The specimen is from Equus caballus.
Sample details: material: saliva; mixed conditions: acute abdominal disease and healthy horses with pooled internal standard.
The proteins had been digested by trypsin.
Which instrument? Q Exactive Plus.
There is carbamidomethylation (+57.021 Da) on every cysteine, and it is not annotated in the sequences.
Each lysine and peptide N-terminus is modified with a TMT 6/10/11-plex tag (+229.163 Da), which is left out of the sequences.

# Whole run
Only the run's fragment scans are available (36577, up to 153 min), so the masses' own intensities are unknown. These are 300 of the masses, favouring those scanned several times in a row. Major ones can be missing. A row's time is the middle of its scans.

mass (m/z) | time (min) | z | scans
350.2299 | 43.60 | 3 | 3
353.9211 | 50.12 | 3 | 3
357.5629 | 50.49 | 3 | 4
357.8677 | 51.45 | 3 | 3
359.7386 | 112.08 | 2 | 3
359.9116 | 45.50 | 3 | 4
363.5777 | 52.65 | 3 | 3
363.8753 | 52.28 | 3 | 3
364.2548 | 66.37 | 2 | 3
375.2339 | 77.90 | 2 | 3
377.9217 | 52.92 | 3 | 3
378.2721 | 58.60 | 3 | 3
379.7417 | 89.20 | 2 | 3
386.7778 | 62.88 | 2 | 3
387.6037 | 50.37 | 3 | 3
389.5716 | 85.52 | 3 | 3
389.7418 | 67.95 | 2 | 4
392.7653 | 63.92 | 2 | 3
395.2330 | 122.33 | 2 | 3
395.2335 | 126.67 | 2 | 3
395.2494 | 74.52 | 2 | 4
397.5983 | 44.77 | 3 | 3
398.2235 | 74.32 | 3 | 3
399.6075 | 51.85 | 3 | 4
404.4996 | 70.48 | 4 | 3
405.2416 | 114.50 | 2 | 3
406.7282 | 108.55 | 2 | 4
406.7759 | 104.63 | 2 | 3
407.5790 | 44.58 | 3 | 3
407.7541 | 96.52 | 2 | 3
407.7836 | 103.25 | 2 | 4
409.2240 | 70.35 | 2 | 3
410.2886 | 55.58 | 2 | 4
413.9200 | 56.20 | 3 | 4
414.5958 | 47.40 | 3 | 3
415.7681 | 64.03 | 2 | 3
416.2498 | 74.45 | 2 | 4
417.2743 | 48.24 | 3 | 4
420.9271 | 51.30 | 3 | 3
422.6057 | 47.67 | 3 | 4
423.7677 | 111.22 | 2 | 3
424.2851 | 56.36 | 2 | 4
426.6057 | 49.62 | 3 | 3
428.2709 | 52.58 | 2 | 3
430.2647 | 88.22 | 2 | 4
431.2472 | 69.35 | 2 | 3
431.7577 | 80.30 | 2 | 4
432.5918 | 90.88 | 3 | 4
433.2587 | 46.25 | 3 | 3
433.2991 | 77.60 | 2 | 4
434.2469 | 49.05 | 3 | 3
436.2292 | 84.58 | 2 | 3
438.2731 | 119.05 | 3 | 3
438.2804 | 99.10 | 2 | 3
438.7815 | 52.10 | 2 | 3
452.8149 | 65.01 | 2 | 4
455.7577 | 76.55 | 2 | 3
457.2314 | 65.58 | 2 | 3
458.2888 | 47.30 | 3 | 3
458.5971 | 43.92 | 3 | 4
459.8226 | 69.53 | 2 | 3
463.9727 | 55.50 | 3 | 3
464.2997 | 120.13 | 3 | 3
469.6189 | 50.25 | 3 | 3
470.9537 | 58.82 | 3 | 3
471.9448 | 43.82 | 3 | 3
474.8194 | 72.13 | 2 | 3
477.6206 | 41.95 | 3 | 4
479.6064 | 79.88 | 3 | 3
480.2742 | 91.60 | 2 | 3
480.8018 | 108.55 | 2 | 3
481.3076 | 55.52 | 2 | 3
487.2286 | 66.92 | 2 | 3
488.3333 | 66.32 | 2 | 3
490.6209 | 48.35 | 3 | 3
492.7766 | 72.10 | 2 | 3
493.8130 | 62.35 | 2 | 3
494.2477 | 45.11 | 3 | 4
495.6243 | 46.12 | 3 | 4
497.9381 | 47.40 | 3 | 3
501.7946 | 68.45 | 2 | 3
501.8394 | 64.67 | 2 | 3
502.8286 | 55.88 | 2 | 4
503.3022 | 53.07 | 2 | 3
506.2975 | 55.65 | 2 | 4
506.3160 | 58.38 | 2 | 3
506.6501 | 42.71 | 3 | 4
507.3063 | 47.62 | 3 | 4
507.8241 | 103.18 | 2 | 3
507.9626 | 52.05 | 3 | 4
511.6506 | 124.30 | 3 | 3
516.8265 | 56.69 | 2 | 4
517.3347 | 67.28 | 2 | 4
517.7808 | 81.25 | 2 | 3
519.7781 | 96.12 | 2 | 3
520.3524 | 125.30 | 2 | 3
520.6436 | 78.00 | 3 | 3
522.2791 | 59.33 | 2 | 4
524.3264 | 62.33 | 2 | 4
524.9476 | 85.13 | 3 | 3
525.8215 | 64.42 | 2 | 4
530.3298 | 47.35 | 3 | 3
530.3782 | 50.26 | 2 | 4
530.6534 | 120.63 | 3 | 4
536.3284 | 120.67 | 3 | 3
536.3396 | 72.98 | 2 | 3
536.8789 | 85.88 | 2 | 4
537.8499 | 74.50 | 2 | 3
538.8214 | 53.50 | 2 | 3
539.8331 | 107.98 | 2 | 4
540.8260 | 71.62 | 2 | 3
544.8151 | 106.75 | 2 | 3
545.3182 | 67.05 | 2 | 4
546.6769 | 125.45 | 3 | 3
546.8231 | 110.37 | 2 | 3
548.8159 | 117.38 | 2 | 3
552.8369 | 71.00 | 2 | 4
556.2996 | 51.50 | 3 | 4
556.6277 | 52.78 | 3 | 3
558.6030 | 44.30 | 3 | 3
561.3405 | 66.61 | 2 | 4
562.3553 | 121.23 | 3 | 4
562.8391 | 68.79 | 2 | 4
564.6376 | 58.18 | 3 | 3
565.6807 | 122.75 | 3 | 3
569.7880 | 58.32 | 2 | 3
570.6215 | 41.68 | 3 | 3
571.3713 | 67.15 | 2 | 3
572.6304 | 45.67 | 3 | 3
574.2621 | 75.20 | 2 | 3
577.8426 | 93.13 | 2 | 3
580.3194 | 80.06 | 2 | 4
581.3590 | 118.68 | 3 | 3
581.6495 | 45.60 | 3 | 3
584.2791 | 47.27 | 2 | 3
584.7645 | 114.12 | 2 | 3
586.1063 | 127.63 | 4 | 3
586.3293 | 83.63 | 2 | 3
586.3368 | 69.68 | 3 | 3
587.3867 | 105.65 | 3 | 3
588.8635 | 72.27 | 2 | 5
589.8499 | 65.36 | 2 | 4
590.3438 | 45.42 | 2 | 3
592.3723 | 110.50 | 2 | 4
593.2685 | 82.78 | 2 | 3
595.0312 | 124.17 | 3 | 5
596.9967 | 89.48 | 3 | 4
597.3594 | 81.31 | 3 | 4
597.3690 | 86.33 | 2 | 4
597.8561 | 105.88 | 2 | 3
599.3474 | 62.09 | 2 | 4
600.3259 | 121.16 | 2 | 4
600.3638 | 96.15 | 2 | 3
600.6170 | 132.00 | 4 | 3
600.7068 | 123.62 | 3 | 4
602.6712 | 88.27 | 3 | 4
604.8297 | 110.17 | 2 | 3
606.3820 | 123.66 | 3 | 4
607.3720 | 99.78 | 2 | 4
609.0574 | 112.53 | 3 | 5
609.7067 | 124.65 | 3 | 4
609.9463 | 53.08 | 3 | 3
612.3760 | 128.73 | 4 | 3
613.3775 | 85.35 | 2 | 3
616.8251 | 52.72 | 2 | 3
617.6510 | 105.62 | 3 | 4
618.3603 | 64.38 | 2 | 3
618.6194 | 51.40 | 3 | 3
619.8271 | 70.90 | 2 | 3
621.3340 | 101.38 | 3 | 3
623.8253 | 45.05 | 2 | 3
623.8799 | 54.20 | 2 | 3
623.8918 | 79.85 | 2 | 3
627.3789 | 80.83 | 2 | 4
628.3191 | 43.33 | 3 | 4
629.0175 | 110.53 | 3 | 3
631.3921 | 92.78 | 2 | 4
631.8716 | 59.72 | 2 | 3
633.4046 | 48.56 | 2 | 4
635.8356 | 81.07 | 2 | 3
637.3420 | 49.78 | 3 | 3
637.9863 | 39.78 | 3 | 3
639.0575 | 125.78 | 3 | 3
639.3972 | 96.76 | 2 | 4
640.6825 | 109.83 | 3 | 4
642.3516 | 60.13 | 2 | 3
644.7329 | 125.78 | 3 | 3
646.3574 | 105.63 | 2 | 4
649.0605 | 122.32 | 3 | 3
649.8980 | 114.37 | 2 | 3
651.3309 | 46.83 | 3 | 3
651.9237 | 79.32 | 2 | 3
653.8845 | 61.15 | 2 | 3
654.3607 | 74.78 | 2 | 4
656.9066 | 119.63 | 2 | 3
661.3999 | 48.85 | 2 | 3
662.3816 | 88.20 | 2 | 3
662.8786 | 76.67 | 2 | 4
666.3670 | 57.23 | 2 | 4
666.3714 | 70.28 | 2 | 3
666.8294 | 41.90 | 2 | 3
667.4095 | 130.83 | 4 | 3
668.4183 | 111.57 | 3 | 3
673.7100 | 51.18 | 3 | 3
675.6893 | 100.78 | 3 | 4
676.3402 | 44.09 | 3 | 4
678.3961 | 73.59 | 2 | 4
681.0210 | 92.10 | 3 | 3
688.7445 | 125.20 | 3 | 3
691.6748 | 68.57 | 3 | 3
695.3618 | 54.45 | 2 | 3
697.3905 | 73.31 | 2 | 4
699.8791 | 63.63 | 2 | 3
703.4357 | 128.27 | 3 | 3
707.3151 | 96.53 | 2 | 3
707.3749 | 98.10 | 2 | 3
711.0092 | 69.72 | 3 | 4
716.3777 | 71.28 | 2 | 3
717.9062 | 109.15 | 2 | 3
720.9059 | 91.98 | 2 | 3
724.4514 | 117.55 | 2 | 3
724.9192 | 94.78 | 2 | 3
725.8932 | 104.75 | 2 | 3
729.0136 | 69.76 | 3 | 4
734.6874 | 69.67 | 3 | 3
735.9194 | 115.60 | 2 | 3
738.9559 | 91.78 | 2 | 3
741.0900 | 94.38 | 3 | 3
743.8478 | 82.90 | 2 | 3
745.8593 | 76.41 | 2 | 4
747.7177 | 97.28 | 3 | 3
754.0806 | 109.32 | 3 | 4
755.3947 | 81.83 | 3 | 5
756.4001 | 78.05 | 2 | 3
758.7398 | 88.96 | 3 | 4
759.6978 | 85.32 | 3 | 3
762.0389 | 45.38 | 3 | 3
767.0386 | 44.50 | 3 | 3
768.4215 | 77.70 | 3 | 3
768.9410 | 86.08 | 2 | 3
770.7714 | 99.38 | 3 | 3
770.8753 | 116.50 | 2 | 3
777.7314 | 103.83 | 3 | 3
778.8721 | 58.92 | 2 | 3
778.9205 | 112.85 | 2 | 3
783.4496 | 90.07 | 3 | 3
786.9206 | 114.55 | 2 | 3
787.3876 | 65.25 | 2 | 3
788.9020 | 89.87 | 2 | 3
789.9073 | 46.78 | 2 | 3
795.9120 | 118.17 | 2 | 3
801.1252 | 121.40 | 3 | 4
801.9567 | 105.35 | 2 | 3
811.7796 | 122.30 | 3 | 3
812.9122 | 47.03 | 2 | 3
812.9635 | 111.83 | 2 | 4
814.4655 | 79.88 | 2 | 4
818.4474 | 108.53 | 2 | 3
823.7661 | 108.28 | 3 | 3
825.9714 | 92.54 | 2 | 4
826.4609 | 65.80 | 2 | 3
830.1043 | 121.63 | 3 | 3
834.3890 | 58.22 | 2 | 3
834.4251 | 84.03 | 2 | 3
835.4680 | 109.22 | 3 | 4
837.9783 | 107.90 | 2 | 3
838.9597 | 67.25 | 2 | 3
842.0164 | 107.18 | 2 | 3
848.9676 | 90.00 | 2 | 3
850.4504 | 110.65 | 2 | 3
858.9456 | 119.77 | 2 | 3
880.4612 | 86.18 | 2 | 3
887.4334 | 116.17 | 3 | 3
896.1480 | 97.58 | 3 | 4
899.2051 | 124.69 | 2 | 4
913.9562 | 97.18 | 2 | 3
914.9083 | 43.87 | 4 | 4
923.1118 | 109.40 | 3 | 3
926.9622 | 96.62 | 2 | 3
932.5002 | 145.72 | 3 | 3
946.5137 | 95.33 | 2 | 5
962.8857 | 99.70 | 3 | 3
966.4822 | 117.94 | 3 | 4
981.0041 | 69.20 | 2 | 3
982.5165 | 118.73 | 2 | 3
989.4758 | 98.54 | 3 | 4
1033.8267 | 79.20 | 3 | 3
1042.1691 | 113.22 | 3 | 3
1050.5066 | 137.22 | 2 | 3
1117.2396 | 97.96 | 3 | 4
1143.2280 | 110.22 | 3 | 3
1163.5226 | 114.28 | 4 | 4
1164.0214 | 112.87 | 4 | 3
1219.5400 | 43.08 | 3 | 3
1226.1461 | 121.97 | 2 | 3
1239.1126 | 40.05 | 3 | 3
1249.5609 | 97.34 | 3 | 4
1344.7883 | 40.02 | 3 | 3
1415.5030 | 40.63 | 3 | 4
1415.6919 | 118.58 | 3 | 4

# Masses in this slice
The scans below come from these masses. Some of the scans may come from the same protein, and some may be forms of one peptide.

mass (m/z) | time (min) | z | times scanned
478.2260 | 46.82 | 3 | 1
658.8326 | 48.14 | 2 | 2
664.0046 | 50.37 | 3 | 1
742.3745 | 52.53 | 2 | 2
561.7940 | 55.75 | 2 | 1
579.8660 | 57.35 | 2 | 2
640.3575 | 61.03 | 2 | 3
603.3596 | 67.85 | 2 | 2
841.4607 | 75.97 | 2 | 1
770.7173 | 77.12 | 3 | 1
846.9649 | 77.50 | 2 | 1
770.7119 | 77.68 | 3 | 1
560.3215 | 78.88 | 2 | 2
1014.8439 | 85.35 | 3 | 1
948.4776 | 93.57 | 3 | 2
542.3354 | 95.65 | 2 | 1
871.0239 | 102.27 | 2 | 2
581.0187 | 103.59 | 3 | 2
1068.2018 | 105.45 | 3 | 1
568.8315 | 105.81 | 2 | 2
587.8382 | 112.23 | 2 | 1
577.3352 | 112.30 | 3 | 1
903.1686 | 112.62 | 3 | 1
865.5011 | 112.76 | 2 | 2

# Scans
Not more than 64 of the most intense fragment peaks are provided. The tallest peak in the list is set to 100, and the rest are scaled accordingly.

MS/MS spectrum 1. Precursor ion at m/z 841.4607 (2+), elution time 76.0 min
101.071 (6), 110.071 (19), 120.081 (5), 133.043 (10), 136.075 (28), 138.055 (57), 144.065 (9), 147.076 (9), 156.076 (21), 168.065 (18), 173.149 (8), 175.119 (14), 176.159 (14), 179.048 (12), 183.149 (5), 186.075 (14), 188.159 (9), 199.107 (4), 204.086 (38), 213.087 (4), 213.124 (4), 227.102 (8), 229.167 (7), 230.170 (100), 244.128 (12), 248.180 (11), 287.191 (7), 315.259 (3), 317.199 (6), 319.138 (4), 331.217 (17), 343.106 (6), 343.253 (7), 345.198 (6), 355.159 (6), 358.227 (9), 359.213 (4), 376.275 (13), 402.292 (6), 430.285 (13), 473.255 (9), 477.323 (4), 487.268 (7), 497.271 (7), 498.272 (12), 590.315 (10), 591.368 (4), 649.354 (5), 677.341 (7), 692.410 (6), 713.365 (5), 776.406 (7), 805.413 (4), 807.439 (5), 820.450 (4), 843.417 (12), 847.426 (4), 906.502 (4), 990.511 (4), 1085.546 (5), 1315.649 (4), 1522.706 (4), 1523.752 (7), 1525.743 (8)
Suggested sequence: QDGFVVDTNTK
Estimated confidence: highly likely, 90%
Not ruled out: -
From: Calcium-activated chloride channel regulator 1 (CLCA1, Q2TU62)
Matched peaks:
101.071 imm Q
120.081 imm F
230.170 intact tag
358.227 b1
376.275 y1
473.255 b2
477.323 y2
591.368 y3
649.354 a4
677.341 b4
692.410 y4
776.406 b5
807.439 y5
906.502 y6
990.511 b7

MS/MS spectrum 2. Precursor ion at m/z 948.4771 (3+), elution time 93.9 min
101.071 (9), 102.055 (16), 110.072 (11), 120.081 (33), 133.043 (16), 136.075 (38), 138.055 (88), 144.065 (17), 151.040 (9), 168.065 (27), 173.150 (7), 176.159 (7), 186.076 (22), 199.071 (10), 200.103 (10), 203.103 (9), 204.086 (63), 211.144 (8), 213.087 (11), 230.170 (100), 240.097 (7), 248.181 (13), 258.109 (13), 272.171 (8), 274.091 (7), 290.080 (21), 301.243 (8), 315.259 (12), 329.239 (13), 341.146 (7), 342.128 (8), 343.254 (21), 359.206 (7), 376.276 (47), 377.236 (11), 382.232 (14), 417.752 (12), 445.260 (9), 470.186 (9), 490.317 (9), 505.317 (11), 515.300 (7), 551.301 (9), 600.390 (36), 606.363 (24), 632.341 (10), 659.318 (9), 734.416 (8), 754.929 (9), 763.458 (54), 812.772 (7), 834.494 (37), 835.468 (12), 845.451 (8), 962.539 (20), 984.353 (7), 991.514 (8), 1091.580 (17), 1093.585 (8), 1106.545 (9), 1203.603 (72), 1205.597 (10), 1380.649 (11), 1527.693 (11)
Suggested sequence: VTGLYAQECEFIPDEQQTEK
Estimated confidence: almost certain, 99%
Not ruled out: -
From: Calcium-activated chloride channel regulator 1 (CLCA1, Q2TU62)
Matched peaks:
101.071 imm Q
102.055 imm E
120.081 imm F
133.043 imm C(cam)
136.075 imm Y
230.170 intact tag
301.243 a1
329.239 b1
342.128 int PDE
359.206 y4-NH3^2+
376.276 y1
470.186 int PDEQ
505.317 y2
600.390 b4
606.363 y3
734.416 y4
763.458 b5
834.494 b6
845.451 y5-NH3
962.539 b7
991.514 y6
1091.580 b8
1106.545 y7
1203.603 y8
1380.649 b10

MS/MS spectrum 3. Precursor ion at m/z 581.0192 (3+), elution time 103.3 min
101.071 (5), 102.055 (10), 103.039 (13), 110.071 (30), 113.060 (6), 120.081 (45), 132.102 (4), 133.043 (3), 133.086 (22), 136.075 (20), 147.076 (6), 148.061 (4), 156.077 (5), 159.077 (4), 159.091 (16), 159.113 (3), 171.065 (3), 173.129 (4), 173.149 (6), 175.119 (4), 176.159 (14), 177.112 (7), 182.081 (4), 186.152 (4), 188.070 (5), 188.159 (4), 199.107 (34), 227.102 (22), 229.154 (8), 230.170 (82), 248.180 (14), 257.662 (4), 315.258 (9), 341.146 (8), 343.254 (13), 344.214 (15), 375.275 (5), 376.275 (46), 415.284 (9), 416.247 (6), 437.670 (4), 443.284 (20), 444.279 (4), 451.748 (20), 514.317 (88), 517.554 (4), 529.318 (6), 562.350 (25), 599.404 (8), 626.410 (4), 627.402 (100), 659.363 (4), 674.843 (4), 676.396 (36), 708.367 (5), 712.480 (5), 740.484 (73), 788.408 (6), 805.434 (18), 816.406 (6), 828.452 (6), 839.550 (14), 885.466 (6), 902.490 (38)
Suggested sequence: NVAILVPENWK
Estimated confidence: almost certain, 99%
Not ruled out: -
From: Calcium-activated chloride channel regulator 1 (CLCA1, Q2TU62)
Matched peaks:
102.055 imm E
159.091 imm W
199.107 int PE-CO
227.102 int PE
230.170 intact tag
341.146 int PEN
344.214 b1
376.275 y1
415.284 a2
443.284 b2
451.748 y5^2+
514.317 b3
562.350 y2
599.404 a4
627.402 b4
659.363 y3-NH3
676.396 y3
740.484 b5
788.408 y4-NH3
805.434 y4
839.550 b6
885.466 y5-NH3
902.490 y5

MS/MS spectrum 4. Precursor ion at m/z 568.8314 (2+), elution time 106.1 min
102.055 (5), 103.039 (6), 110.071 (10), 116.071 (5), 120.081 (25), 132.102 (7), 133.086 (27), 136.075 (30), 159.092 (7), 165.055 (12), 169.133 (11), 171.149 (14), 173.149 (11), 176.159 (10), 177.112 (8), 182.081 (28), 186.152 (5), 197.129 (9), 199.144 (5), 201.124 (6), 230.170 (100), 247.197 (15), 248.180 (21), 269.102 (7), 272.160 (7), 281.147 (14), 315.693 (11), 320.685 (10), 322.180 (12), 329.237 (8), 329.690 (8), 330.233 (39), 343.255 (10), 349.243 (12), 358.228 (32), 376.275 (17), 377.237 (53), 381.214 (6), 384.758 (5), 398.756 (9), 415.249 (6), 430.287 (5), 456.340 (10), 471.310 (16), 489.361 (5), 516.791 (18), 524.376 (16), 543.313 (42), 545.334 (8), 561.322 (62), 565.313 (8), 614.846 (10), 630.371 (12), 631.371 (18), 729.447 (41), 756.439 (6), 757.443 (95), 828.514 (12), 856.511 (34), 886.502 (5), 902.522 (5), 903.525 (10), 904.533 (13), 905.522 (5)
Suggested sequence: FPSPVVVY
Estimated confidence: highly likely, 95%
Not ruled out: -
From: Calcium-activated chloride channel regulator 1 (CLCA1, Q2TU62)
Matched peaks:
120.081 imm F
136.075 imm Y
182.081 y1
230.170 intact tag
281.147 y2
349.243 a1
377.237 b1
381.214 int PSPV
543.313 b3-H2O
561.322 b3
729.447 a5
757.443 b5
828.514 a6
856.511 b6

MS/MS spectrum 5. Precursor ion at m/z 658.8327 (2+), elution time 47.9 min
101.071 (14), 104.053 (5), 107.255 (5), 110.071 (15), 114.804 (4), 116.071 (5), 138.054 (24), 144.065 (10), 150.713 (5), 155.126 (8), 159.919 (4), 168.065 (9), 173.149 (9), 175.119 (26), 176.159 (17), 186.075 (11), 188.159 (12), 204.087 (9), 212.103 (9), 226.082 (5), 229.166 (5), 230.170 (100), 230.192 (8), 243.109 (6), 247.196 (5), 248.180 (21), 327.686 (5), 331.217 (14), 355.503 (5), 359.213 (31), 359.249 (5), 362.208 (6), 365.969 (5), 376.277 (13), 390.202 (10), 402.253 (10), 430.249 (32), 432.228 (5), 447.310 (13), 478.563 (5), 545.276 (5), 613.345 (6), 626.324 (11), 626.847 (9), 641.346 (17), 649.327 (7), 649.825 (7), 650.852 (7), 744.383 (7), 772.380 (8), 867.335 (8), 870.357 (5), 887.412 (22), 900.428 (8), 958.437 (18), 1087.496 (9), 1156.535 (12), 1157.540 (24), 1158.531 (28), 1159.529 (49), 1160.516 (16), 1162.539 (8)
Suggested sequence: EAPNMQNQR
Estimated confidence: almost certain, 99%
Not ruled out: -
From: Calcium-activated chloride channel regulator 1 (CLCA1, Q2TU62)
Matched peaks:
101.071 imm Q
104.053 imm M
175.119 y1
230.170 intact tag
331.217 a1
359.213 b1
402.253 a2
430.249 b2
545.276 y4
613.345 a4
641.346 b4
649.825 precursor-H2O^2+
772.380 b5
887.412 y7
900.428 b6
958.437 y8

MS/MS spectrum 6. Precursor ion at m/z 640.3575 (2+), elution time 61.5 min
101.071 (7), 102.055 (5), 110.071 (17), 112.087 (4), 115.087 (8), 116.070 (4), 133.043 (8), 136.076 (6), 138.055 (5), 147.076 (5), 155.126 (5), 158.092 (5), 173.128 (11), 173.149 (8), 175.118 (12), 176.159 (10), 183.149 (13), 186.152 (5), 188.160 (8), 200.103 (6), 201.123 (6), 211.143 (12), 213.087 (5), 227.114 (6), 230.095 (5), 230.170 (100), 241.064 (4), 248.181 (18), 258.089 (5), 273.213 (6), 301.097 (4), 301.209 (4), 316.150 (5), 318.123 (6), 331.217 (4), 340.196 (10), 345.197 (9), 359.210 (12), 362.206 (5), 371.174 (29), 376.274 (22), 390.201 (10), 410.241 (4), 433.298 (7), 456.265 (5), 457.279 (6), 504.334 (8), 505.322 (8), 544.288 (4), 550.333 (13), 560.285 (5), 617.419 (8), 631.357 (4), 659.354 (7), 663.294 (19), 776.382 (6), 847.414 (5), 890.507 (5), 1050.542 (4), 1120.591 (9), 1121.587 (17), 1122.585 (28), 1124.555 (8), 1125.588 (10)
Suggested sequence: CSADIAGK
Estimated confidence: almost certain, 98%
Not ruled out: -
From: Calcium-activated chloride channel regulator 1 (CLCA1, Q2TU62)
Matched peaks:
133.043 imm C(cam)
230.170 intact tag
362.206 a1
376.274 y1
390.201 b1
433.298 y2
504.334 y3
617.419 y4
631.357 precursor-H2O^2+
663.294 b4
776.382 b5
847.414 b6
890.507 y7

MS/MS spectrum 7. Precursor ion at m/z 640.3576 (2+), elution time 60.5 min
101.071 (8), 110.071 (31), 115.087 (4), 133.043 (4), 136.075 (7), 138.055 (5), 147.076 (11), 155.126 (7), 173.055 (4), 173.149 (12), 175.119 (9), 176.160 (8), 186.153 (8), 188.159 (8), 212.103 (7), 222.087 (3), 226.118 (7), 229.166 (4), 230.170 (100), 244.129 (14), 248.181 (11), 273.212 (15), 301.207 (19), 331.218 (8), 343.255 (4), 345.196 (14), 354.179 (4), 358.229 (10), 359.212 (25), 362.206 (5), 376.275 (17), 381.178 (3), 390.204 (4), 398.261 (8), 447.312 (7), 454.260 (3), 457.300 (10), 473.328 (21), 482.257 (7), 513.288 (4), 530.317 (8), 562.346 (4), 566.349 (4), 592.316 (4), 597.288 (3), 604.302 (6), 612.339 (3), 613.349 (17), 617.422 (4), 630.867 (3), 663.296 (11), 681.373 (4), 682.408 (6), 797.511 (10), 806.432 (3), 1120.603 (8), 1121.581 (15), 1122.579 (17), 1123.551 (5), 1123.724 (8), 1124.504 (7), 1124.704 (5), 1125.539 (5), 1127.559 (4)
Suggested sequence: unknown

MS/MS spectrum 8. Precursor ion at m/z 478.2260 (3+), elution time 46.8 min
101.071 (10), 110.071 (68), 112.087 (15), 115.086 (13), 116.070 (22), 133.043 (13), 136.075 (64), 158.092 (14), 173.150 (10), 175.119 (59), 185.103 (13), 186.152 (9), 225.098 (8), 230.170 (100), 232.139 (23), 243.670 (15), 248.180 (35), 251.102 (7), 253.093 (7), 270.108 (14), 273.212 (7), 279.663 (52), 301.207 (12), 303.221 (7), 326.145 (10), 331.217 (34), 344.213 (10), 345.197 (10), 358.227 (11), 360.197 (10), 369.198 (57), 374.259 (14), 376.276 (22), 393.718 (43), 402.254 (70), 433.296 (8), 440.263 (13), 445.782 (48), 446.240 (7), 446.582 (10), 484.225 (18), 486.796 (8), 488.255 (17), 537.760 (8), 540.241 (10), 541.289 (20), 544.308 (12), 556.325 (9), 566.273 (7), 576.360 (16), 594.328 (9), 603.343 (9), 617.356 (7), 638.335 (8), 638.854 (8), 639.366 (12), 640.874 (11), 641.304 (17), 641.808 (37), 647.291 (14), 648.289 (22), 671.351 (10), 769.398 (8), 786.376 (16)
Suggested sequence: TAPGDDYDHGR
Estimated confidence: almost certain, 99%
Not ruled out: -
From: Calcium-activated chloride channel regulator 1 (CLCA1, Q2TU62)
Matched peaks:
110.071 imm H
112.087 imm R-NH3
136.075 imm Y
158.092 y1-NH3
175.119 y1
185.103 y3^2+
230.170 intact tag
232.139 y2
270.108 int PGD
303.221 a1
331.217 b1
369.198 y3
374.259 a2
402.254 b2
484.225 y4
556.325 b4
647.291 y5
671.351 b5
786.376 b6

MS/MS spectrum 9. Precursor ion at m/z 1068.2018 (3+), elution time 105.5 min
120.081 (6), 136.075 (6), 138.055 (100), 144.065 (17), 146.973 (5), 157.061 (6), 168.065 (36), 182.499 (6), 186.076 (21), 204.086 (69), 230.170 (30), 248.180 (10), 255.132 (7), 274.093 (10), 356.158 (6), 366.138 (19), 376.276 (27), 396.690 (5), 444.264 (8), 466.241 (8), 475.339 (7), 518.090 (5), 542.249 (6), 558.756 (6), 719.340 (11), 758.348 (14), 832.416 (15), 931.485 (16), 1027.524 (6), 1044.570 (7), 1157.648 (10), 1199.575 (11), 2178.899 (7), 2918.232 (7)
Suggested sequence: TDGSEIVLLTDGEDNTISSCFNEVK with an M+1 precursor
Estimated confidence: highly likely, 90%
Not ruled out: -
From: Calcium-activated chloride channel regulator 1 (CLCA1, Q2TU62)
Matched peaks:
120.081 imm F
230.170 intact tag
376.276 y1
475.339 y2
719.340 b5
832.416 b6
931.485 b7
1044.570 b8
1157.648 b9
1199.575 y8

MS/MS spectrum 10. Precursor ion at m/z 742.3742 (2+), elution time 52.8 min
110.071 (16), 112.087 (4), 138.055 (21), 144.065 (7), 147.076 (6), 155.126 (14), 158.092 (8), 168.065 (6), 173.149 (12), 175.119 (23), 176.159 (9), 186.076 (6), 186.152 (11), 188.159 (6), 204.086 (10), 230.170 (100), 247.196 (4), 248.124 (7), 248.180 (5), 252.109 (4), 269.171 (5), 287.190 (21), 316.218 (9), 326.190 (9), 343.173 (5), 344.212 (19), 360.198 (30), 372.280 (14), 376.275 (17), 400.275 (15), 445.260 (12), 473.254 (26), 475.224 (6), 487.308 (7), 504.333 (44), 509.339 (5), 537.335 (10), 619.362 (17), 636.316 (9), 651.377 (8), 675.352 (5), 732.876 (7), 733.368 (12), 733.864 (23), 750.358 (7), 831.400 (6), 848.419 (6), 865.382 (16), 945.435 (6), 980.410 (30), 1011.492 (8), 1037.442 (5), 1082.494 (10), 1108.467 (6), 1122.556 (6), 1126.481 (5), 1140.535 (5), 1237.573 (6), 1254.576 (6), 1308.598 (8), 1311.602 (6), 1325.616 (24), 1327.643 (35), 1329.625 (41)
Suggested sequence: NEYNDDQK
Estimated confidence: almost certain, 99%
Not ruled out: -
From: Calcium-activated chloride channel regulator 1 (CLCA1, Q2TU62)
Matched peaks:
230.170 intact tag
316.218 a1
344.212 b1
376.275 y1
445.260 a2
473.254 b2
487.308 y2-NH3
504.333 y2
619.362 y3
636.316 b3
733.368 precursor-H2O^2+
733.864 precursor-NH3^2+
750.358 b4
831.400 y5-NH3
848.419 y5
865.382 b5
980.410 b6
1011.492 y6
1108.467 b7
1140.535 y7

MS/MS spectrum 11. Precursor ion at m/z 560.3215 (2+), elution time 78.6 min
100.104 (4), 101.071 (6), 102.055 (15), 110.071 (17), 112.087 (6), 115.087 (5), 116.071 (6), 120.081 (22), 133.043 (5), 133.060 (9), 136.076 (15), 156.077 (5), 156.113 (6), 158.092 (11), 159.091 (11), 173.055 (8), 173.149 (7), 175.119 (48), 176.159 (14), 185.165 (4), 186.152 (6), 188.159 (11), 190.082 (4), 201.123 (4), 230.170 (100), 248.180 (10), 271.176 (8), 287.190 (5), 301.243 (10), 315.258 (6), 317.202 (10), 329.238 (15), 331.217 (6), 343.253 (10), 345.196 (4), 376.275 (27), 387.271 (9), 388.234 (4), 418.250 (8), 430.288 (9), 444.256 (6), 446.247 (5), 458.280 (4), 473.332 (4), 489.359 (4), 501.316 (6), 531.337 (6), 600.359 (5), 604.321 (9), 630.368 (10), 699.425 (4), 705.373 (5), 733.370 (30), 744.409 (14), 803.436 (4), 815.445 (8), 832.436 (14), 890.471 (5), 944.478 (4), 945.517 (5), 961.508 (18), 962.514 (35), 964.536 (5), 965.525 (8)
Suggested sequence: STWEVIR
Estimated confidence: highly likely, 95%
Not ruled out: -
From: Calcium-activated chloride channel regulator 1 (CLCA1, Q2TU62)
Matched peaks:
102.055 imm E
112.087 imm R-NH3
158.092 y1-NH3
159.091 imm W
175.119 y1
230.170 intact tag
271.176 y2-NH3
317.202 b1
387.271 y3
418.250 b2
604.321 b3
705.373 a4
733.370 b4
803.436 y6
832.436 b5
945.517 b6

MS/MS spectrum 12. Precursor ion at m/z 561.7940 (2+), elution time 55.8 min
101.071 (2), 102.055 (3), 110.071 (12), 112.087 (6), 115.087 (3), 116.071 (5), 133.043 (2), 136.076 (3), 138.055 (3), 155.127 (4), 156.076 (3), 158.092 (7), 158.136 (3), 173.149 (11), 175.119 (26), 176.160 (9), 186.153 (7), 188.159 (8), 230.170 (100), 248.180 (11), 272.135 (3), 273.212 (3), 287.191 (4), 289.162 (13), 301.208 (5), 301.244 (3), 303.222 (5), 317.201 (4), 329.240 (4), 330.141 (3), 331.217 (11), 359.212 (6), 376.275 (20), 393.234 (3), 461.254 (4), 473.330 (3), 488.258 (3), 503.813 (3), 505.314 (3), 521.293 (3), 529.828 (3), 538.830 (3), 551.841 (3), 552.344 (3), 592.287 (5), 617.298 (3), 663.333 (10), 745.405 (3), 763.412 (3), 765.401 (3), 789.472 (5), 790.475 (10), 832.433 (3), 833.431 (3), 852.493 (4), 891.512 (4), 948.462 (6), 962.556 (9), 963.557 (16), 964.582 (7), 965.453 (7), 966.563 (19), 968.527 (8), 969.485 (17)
Suggested sequence: SGSMAIGDR
Estimated confidence: more likely than not, 80%
Not ruled out: -
From: Calcium-activated chloride channel regulator 1 (CLCA1, Q2TU62), if the peptide is right
Matched peaks:
112.087 imm R-NH3
158.092 y1-NH3
175.119 y1
230.170 intact tag
272.135 y2-H2O
317.201 b1
330.141 y3-NH3
461.254 b3
592.287 b4
663.333 b5
833.431 b7
948.462 b8

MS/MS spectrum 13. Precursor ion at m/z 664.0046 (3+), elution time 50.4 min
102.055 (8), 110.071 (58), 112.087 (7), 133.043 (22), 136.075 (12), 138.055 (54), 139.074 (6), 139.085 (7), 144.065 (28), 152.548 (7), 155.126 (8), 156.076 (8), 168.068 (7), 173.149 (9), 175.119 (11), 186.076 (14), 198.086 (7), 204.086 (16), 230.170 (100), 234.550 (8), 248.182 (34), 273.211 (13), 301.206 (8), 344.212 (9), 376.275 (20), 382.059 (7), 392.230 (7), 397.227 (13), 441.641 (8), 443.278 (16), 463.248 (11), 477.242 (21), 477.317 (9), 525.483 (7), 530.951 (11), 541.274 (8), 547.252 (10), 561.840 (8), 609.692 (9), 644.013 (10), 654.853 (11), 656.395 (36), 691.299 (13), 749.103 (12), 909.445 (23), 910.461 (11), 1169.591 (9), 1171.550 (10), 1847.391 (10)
Suggested sequence: NVVNHCQGGSCATK
Estimated confidence: almost certain, 99%
Not ruled out: -
From: Calcium-activated chloride channel regulator 1 (CLCA1, Q2TU62)
Matched peaks:
110.071 imm H
133.043 imm C(cam)
230.170 intact tag
344.212 b1
376.275 y1
397.227 b5^2+
443.278 b2
477.242 b6^2+
477.317 y2
541.274 b7^2+
656.395 b4

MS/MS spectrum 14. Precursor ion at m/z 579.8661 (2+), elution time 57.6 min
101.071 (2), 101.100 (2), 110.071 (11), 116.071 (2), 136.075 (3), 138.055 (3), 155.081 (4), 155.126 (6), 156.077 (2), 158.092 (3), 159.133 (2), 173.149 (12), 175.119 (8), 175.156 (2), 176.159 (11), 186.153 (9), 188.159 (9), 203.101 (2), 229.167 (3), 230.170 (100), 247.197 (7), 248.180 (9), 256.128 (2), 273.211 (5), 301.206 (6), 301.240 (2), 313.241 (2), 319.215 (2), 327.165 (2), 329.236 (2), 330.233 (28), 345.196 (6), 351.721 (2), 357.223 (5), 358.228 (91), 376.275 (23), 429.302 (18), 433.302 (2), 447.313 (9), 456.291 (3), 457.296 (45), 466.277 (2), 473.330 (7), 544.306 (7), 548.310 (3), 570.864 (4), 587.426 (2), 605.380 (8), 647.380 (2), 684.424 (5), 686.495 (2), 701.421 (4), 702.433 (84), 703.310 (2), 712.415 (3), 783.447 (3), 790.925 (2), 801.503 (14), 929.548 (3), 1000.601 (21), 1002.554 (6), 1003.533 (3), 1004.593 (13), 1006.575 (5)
Suggested sequence: QVPGTAK
Estimated confidence: highly likely, 90%
Not ruled out: -
From: Calcium-activated chloride channel regulator 1 (CLCA1, Q2TU62)
Matched peaks:
101.071 imm Q
155.081 int PG
230.170 intact tag
256.128 int PGT
327.165 int PGTA
330.233 a1
351.721 y5^2+
358.228 b1
376.275 y1
429.302 a2
447.313 y2
457.296 b2
570.864 precursor-H2O^2+
605.380 y4
684.424 y5-H2O
702.433 y5
712.415 b5
783.447 b6
801.503 y6

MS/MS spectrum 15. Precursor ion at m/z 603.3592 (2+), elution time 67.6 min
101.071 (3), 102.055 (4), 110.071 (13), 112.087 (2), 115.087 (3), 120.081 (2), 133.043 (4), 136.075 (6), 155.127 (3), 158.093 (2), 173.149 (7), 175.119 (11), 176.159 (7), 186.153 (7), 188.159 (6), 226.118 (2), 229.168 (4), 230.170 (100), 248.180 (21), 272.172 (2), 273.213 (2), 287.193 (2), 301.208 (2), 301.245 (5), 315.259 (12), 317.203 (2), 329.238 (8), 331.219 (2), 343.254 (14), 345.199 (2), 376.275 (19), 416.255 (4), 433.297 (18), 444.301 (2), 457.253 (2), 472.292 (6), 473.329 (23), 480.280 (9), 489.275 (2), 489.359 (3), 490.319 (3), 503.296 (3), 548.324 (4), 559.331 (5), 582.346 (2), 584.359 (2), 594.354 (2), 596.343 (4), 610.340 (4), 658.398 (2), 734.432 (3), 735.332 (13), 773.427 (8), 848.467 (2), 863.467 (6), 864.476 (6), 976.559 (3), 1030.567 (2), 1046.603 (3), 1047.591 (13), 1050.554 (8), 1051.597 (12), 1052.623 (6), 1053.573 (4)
Suggested sequence: IESVDGK
Estimated confidence: almost certain, 99%
Not ruled out: -
From: Calcium-activated chloride channel regulator 1 (CLCA1, Q2TU62)
Matched peaks:
102.055 imm E
230.170 intact tag
315.259 a1
343.254 b1
376.275 y1
433.297 y2
444.301 a2
472.292 b2
548.324 y3
559.331 b3
594.354 precursor-H2O^2+
658.398 b4
734.432 y5
773.427 b5
863.467 y6
864.476 y6 iso1

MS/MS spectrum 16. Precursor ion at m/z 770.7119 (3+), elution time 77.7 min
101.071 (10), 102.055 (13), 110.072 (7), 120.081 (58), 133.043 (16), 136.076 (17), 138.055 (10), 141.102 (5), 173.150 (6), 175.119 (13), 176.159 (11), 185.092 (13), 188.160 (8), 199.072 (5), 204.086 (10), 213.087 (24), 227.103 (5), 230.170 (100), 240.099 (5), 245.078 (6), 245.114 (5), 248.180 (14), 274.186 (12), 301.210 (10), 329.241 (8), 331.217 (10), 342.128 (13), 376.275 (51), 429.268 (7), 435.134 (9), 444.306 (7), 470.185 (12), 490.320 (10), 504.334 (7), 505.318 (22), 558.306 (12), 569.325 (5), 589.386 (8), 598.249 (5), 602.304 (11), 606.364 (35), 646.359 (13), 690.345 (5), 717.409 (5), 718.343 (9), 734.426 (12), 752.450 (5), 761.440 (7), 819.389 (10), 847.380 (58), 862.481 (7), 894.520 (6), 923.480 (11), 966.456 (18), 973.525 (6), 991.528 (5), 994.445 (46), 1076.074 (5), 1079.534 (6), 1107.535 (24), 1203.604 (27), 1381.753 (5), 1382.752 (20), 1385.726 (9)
Against scan 2, this peptide measures about 533.30 Da lighter. Shared peaks include that scan's y1, y2, y3, y4, y6 and y8.
Suggested sequence: AQECEFIPDEQQTEK
Estimated confidence: highly likely, 90%
Not ruled out: -
From: Calcium-activated chloride channel regulator 1 (CLCA1, Q2TU62)
Matched peaks:
101.071 imm Q
102.055 imm E
120.081 imm F
133.043 imm C(cam)
185.092 int PD-CO
213.087 int PD
230.170 intact tag
245.078 int DE
301.210 b1
342.128 int PDE
376.275 y1
429.268 b2
470.185 int PDEQ
505.318 y2
558.306 b3
598.249 int PDEQQ
602.304 y8^2+
606.364 y3
690.345 a4
717.409 y4-NH3
718.343 b4
734.426 y4
819.389 a5
847.380 b5
862.481 y5
966.456 a6
973.525 y6-H2O
991.528 y6
994.445 b6
1079.534 a7
1107.535 b7
1203.604 y8

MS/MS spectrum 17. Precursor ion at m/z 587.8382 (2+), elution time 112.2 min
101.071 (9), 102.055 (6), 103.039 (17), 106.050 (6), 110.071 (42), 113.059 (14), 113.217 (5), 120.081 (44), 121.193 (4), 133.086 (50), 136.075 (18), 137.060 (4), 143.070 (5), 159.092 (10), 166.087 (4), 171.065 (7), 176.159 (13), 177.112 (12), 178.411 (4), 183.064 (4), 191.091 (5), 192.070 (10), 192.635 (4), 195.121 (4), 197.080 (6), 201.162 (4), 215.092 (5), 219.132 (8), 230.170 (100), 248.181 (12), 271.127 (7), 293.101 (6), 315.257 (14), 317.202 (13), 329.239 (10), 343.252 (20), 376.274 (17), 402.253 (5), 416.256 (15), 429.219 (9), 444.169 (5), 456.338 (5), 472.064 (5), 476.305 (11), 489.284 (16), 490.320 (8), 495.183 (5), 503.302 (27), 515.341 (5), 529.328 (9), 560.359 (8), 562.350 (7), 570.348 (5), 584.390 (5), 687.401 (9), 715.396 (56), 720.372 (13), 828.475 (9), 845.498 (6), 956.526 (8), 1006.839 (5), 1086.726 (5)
Suggested sequence: WLGELQLS
Estimated confidence: almost certain, 99%
Not ruled out: -
From: Calcium-activated chloride channel regulator 1 (CLCA1, Q2TU62)
Matched peaks:
101.071 imm Q
102.055 imm E
106.050 y1
159.092 imm W
219.132 y2
230.170 intact tag
416.256 b1
529.328 b2
687.401 a4
715.396 b4
828.475 b5
956.526 b6

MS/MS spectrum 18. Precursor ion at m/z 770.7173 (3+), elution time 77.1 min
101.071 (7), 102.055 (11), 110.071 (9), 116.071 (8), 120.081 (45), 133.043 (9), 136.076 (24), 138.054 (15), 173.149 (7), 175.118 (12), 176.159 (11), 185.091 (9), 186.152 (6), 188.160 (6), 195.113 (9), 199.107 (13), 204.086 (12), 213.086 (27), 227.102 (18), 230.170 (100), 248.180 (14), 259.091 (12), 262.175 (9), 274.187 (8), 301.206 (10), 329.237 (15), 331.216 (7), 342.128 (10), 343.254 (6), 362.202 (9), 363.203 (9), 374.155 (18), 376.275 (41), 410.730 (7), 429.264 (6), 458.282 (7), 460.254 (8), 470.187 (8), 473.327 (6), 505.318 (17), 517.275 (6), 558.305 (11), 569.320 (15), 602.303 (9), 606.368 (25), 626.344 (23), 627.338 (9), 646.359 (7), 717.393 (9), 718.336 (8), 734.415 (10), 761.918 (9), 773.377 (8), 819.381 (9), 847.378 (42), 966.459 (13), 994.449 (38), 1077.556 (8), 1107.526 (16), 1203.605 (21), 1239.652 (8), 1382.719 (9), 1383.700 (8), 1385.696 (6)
The same precursor as scan 16. Recurring here: scan 16's b6, b7, y1, y2, y3, y4, y8 and y8^2+.
Suggested sequence: AQECEFIPDEQQTEK
Estimated confidence: almost certain, 99%
Not ruled out: -
From: Calcium-activated chloride channel regulator 1 (CLCA1, Q2TU62)
Matched peaks:
101.071 imm Q
102.055 imm E
120.081 imm F
133.043 imm C(cam)
230.170 intact tag
301.206 b1
342.128 int PDE
376.275 y1
429.264 b2
470.187 int PDEQ
505.318 y2
558.305 b3
602.303 y8^2+
606.368 y3
717.393 y4-NH3
718.336 b4
734.415 y4
819.381 a5
847.378 b5
994.449 b6
1107.526 b7
1203.605 y8

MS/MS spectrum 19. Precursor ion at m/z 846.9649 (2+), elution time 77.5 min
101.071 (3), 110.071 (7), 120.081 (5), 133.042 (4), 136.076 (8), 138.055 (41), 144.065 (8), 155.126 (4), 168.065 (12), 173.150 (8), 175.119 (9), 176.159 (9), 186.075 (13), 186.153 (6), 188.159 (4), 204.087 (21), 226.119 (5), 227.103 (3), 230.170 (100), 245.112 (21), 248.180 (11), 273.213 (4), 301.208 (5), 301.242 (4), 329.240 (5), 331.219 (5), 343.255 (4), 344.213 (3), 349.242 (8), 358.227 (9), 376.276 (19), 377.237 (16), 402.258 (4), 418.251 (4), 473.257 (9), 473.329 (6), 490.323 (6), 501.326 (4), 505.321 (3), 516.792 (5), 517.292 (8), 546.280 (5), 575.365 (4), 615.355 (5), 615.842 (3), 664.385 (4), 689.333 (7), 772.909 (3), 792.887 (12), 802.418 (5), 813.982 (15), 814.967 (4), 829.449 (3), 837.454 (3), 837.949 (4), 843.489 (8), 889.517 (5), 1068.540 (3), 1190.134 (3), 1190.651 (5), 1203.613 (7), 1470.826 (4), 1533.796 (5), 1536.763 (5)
Suggested sequence: FIPDEQQTEK
Estimated confidence: about even, 40%
Not ruled out: -
From: Calcium-activated chloride channel regulator 1 (CLCA1, Q2TU62), if the peptide is right
Matched peaks:
101.071 imm Q
120.081 imm F
230.170 intact tag
349.242 a1
376.276 y1
377.237 b1
490.323 b2
505.321 y2
837.949 precursor-H2O^2+
1203.613 y8

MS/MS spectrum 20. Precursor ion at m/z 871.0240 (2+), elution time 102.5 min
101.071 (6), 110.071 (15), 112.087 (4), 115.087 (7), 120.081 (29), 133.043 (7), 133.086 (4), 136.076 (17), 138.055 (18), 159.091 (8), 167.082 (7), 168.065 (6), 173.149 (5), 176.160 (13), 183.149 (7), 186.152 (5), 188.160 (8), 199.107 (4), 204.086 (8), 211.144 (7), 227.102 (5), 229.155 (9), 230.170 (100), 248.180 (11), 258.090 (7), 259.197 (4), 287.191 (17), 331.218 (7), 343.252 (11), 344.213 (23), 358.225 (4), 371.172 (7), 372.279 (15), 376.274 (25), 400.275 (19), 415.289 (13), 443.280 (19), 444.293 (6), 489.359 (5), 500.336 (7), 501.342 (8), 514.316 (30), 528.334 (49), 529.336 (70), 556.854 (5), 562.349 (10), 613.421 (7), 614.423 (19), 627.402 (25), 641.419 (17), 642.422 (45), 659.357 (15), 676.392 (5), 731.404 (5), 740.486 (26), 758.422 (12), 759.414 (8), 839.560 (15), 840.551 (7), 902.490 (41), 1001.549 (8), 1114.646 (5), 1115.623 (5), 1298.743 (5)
Same neutral mass as scan 3, at another charge. Recurring here: that scan's b3, b4, b5, b6, y1, y2, y3 and y5.
Suggested sequence: NVAILVPENWK
Estimated confidence: almost certain, 99%
Not ruled out: -
From: Calcium-activated chloride channel regulator 1 (CLCA1, Q2TU62)
Matched peaks:
159.091 imm W
230.170 intact tag
344.213 b1
376.274 y1
415.289 a2
443.280 b2
514.316 b3
562.349 y2
627.402 b4
676.392 y3
740.486 b5
839.560 b6
902.490 y5
1001.549 y6
1114.646 y7
1298.743 y9

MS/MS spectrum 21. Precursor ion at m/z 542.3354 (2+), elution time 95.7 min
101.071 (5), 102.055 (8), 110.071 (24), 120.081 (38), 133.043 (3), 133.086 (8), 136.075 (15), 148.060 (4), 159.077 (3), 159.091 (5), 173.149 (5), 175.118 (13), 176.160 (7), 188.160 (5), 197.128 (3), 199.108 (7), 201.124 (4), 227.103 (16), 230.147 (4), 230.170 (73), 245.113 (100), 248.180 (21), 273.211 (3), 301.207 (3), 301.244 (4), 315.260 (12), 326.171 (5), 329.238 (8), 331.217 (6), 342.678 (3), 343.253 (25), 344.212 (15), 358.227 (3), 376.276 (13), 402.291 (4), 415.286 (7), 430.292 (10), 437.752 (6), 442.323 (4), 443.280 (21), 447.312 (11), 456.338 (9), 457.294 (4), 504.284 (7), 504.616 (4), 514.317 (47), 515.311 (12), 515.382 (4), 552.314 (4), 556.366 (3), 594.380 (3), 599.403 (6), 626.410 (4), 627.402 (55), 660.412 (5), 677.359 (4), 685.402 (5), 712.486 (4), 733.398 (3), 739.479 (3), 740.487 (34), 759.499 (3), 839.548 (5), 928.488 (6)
Compared with scan 20, this peptide measures about 657.38 Da lighter. The peaks in common include that scan's b1, b2, b3, b4, b5 and b6. Moved by the same mass: that scan's y5 to 245.113 (y2 here).
Suggested sequence: NVAILVPE
Estimated confidence: almost certain, 99%
Not ruled out: -
From: Calcium-activated chloride channel regulator 1 (CLCA1, Q2TU62)
Matched peaks:
102.055 imm E
148.060 y1
197.128 int VP
227.103 y2-H2O
230.170 intact tag
245.113 y2
326.171 y3-H2O
344.212 b1
415.286 a2
443.280 b2
514.317 b3
599.403 a4
627.402 b4
712.486 a5
740.487 b5
839.548 b6

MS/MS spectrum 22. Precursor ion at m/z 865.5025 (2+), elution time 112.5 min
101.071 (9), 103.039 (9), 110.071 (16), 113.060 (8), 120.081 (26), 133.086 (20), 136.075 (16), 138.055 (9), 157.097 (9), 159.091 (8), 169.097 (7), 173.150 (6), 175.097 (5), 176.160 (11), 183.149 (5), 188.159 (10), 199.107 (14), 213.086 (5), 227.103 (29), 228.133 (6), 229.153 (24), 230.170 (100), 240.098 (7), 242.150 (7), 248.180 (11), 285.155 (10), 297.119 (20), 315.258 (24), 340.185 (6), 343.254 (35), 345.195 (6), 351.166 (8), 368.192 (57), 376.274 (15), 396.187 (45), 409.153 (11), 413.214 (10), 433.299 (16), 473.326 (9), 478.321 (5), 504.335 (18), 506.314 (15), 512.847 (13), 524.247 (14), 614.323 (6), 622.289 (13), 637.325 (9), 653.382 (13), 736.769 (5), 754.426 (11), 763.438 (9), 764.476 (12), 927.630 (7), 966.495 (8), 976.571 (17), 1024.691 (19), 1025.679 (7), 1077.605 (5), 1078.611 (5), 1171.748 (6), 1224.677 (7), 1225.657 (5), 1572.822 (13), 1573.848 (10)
Suggested sequence: IYFTPDFLAGK
Estimated confidence: almost certain, 99%
Not ruled out: -
From: Calcium-activated chloride channel regulator 1 (CLCA1, Q2TU62)
Matched peaks:
120.081 imm F
136.075 imm Y
230.170 intact tag
242.150 int LAG
315.258 a1
343.254 b1
376.274 y1
433.299 y2
478.321 a2
504.335 y3
506.314 b2
653.382 b3
754.426 b4
764.476 y5
966.495 b6
976.571 y7
1077.605 y8
1078.611 y8 iso1
1224.677 y9

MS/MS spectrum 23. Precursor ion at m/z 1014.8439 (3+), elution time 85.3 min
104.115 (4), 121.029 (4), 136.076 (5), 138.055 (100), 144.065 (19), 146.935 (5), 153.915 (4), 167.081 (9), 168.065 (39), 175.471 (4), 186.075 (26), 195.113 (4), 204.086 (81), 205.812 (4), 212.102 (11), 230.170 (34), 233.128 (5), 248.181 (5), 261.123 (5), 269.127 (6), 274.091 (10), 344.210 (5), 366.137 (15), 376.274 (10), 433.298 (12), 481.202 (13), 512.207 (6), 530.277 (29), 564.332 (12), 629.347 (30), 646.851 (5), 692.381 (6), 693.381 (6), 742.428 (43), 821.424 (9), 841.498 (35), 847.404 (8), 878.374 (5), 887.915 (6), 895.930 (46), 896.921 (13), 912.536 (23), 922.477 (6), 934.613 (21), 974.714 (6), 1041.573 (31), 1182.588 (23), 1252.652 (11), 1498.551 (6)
Suggested sequence: NADVLVAEPNPPGNDQPYTEQMGK
Estimated confidence: almost certain, 99%
Not ruled out: -
From: Calcium-activated chloride channel regulator 1 (CLCA1, Q2TU62)
Matched peaks:
136.076 imm Y
195.113 int PP
212.102 int PN
230.170 intact tag
233.128 int PY-CO
261.123 int PY
344.210 b1
376.274 y1
433.298 y2
481.202 int PPGND
512.207 int PGNDQ
530.277 b3
564.332 y3
629.347 b4
742.428 b5
821.424 y5
841.498 b6
847.404 y13^2+
895.930 y14^2+
912.536 b7
922.477 y6
1041.573 b8
1182.588 y8
1252.652 b10

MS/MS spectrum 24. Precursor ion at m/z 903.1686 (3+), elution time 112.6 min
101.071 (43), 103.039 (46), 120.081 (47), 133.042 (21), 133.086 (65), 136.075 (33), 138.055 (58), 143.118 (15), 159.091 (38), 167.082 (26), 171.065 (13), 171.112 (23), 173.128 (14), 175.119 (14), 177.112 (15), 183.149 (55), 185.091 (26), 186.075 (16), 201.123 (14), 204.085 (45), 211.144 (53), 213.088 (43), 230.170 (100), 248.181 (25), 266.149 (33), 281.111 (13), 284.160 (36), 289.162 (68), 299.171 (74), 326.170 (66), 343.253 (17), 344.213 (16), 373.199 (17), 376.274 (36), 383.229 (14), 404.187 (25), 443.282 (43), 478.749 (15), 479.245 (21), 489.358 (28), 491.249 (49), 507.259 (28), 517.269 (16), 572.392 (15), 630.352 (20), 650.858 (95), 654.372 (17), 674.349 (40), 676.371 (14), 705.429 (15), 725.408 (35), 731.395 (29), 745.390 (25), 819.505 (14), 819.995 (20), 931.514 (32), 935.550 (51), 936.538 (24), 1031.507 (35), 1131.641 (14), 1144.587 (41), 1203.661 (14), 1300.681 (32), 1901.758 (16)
Suggested sequence: NVPNAPIPDLFPPCQITDLK
Estimated confidence: almost certain, 99%
Not ruled out: -
From: Calcium-activated chloride channel regulator 1 (CLCA1, Q2TU62)
Matched peaks:
101.071 imm Q
120.081 imm F
133.042 imm C(cam)
230.170 intact tag
344.213 b1
376.274 y1
443.282 b2
489.358 y2
650.858 y9^2+
654.372 b4
705.429 y4
725.408 b5
935.550 b7
1203.661 y8

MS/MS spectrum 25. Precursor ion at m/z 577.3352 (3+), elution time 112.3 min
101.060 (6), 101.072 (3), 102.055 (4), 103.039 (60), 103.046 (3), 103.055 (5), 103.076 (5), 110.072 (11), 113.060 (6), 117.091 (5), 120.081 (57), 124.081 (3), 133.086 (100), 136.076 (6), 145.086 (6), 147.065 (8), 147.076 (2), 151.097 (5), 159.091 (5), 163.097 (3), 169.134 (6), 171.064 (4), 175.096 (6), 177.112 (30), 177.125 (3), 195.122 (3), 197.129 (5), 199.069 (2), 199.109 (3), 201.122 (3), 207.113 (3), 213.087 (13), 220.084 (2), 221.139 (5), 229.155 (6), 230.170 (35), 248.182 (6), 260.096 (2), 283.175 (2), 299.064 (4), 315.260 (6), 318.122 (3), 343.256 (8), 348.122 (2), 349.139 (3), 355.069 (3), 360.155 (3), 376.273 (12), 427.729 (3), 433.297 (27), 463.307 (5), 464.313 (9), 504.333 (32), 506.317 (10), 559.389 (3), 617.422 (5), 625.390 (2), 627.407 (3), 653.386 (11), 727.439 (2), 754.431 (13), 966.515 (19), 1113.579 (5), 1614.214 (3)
The same neutral mass as scan 22, at another charge and at about the same time. Recurring here: scan 22's b1, b2, b3, b4, b6, y1, y2 and y3.
Suggested sequence: IYFTPDFLAGK
Estimated confidence: almost certain, 99%
Not ruled out: -
From: Calcium-activated chloride channel regulator 1 (CLCA1, Q2TU62)
Matched peaks:
120.081 imm F
136.076 imm Y
230.170 intact tag
315.260 a1
343.256 b1
360.155 int PDF
376.273 y1
433.297 y2
504.333 y3
506.317 b2
617.422 y4
625.390 a3
653.386 b3
754.431 b4
966.515 b6
1113.579 b7

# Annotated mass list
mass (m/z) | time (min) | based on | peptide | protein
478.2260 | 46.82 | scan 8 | TAPGDDYDHGR | CLCA1
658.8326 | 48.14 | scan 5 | EAPNMQNQR | CLCA1
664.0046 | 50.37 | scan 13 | NVVNHCQGGSCATK | CLCA1
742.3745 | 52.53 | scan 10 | NEYNDDQK | CLCA1
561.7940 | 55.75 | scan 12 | SGSMAIGDR (uncertain) | CLCA1, if the peptide is right
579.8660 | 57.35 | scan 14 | QVPGTAK | CLCA1
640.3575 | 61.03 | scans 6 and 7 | CSADIAGK | CLCA1
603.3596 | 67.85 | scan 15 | IESVDGK | CLCA1
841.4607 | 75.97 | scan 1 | QDGFVVDTNTK | CLCA1
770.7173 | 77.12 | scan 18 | AQECEFIPDEQQTEK | CLCA1
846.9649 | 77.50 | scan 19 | FIPDEQQTEK (only a guess) | CLCA1, if the peptide is right
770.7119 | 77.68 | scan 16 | AQECEFIPDEQQTEK | CLCA1
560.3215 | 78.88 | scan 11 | STWEVIR | CLCA1
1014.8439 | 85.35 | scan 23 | NADVLVAEPNPPGNDQPYTEQMGK | CLCA1
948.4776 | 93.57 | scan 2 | VTGLYAQECEFIPDEQQTEK | CLCA1
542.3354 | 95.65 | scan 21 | NVAILVPE | CLCA1
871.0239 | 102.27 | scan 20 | NVAILVPENWK | CLCA1
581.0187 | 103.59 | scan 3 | NVAILVPENWK | CLCA1
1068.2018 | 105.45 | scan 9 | TDGSEIVLLTDGEDNTISSCFNEVK with an M+1 precursor | CLCA1
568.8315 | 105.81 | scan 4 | FPSPVVVY | CLCA1
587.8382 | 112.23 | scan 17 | WLGELQLS | CLCA1
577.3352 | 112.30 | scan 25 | IYFTPDFLAGK | CLCA1
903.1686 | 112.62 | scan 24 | NVPNAPIPDLFPPCQITDLK | CLCA1
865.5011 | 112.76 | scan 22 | IYFTPDFLAGK | CLCA1

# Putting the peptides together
- Scans 1, 2, 3, 4, 5, 6, 8, 9, 10, 11, 13, 14, 15, 16, 17, 18, 20, 21, 22, 23, 24 and 25: 19 peptides of Calcium-activated chloride channel regulator 1 (CLCA1, Q2TU62). These scans cover residues 76-86, 101-124, 132-142, 167-174, 187-208, 215-234, 258-266, 271-277, 402-426, 539-549, 554-560, 604-611, 630-636, 741-760, 774-784 and 902-909 of its 913 residues. Scans 12 and 19 may belong here too.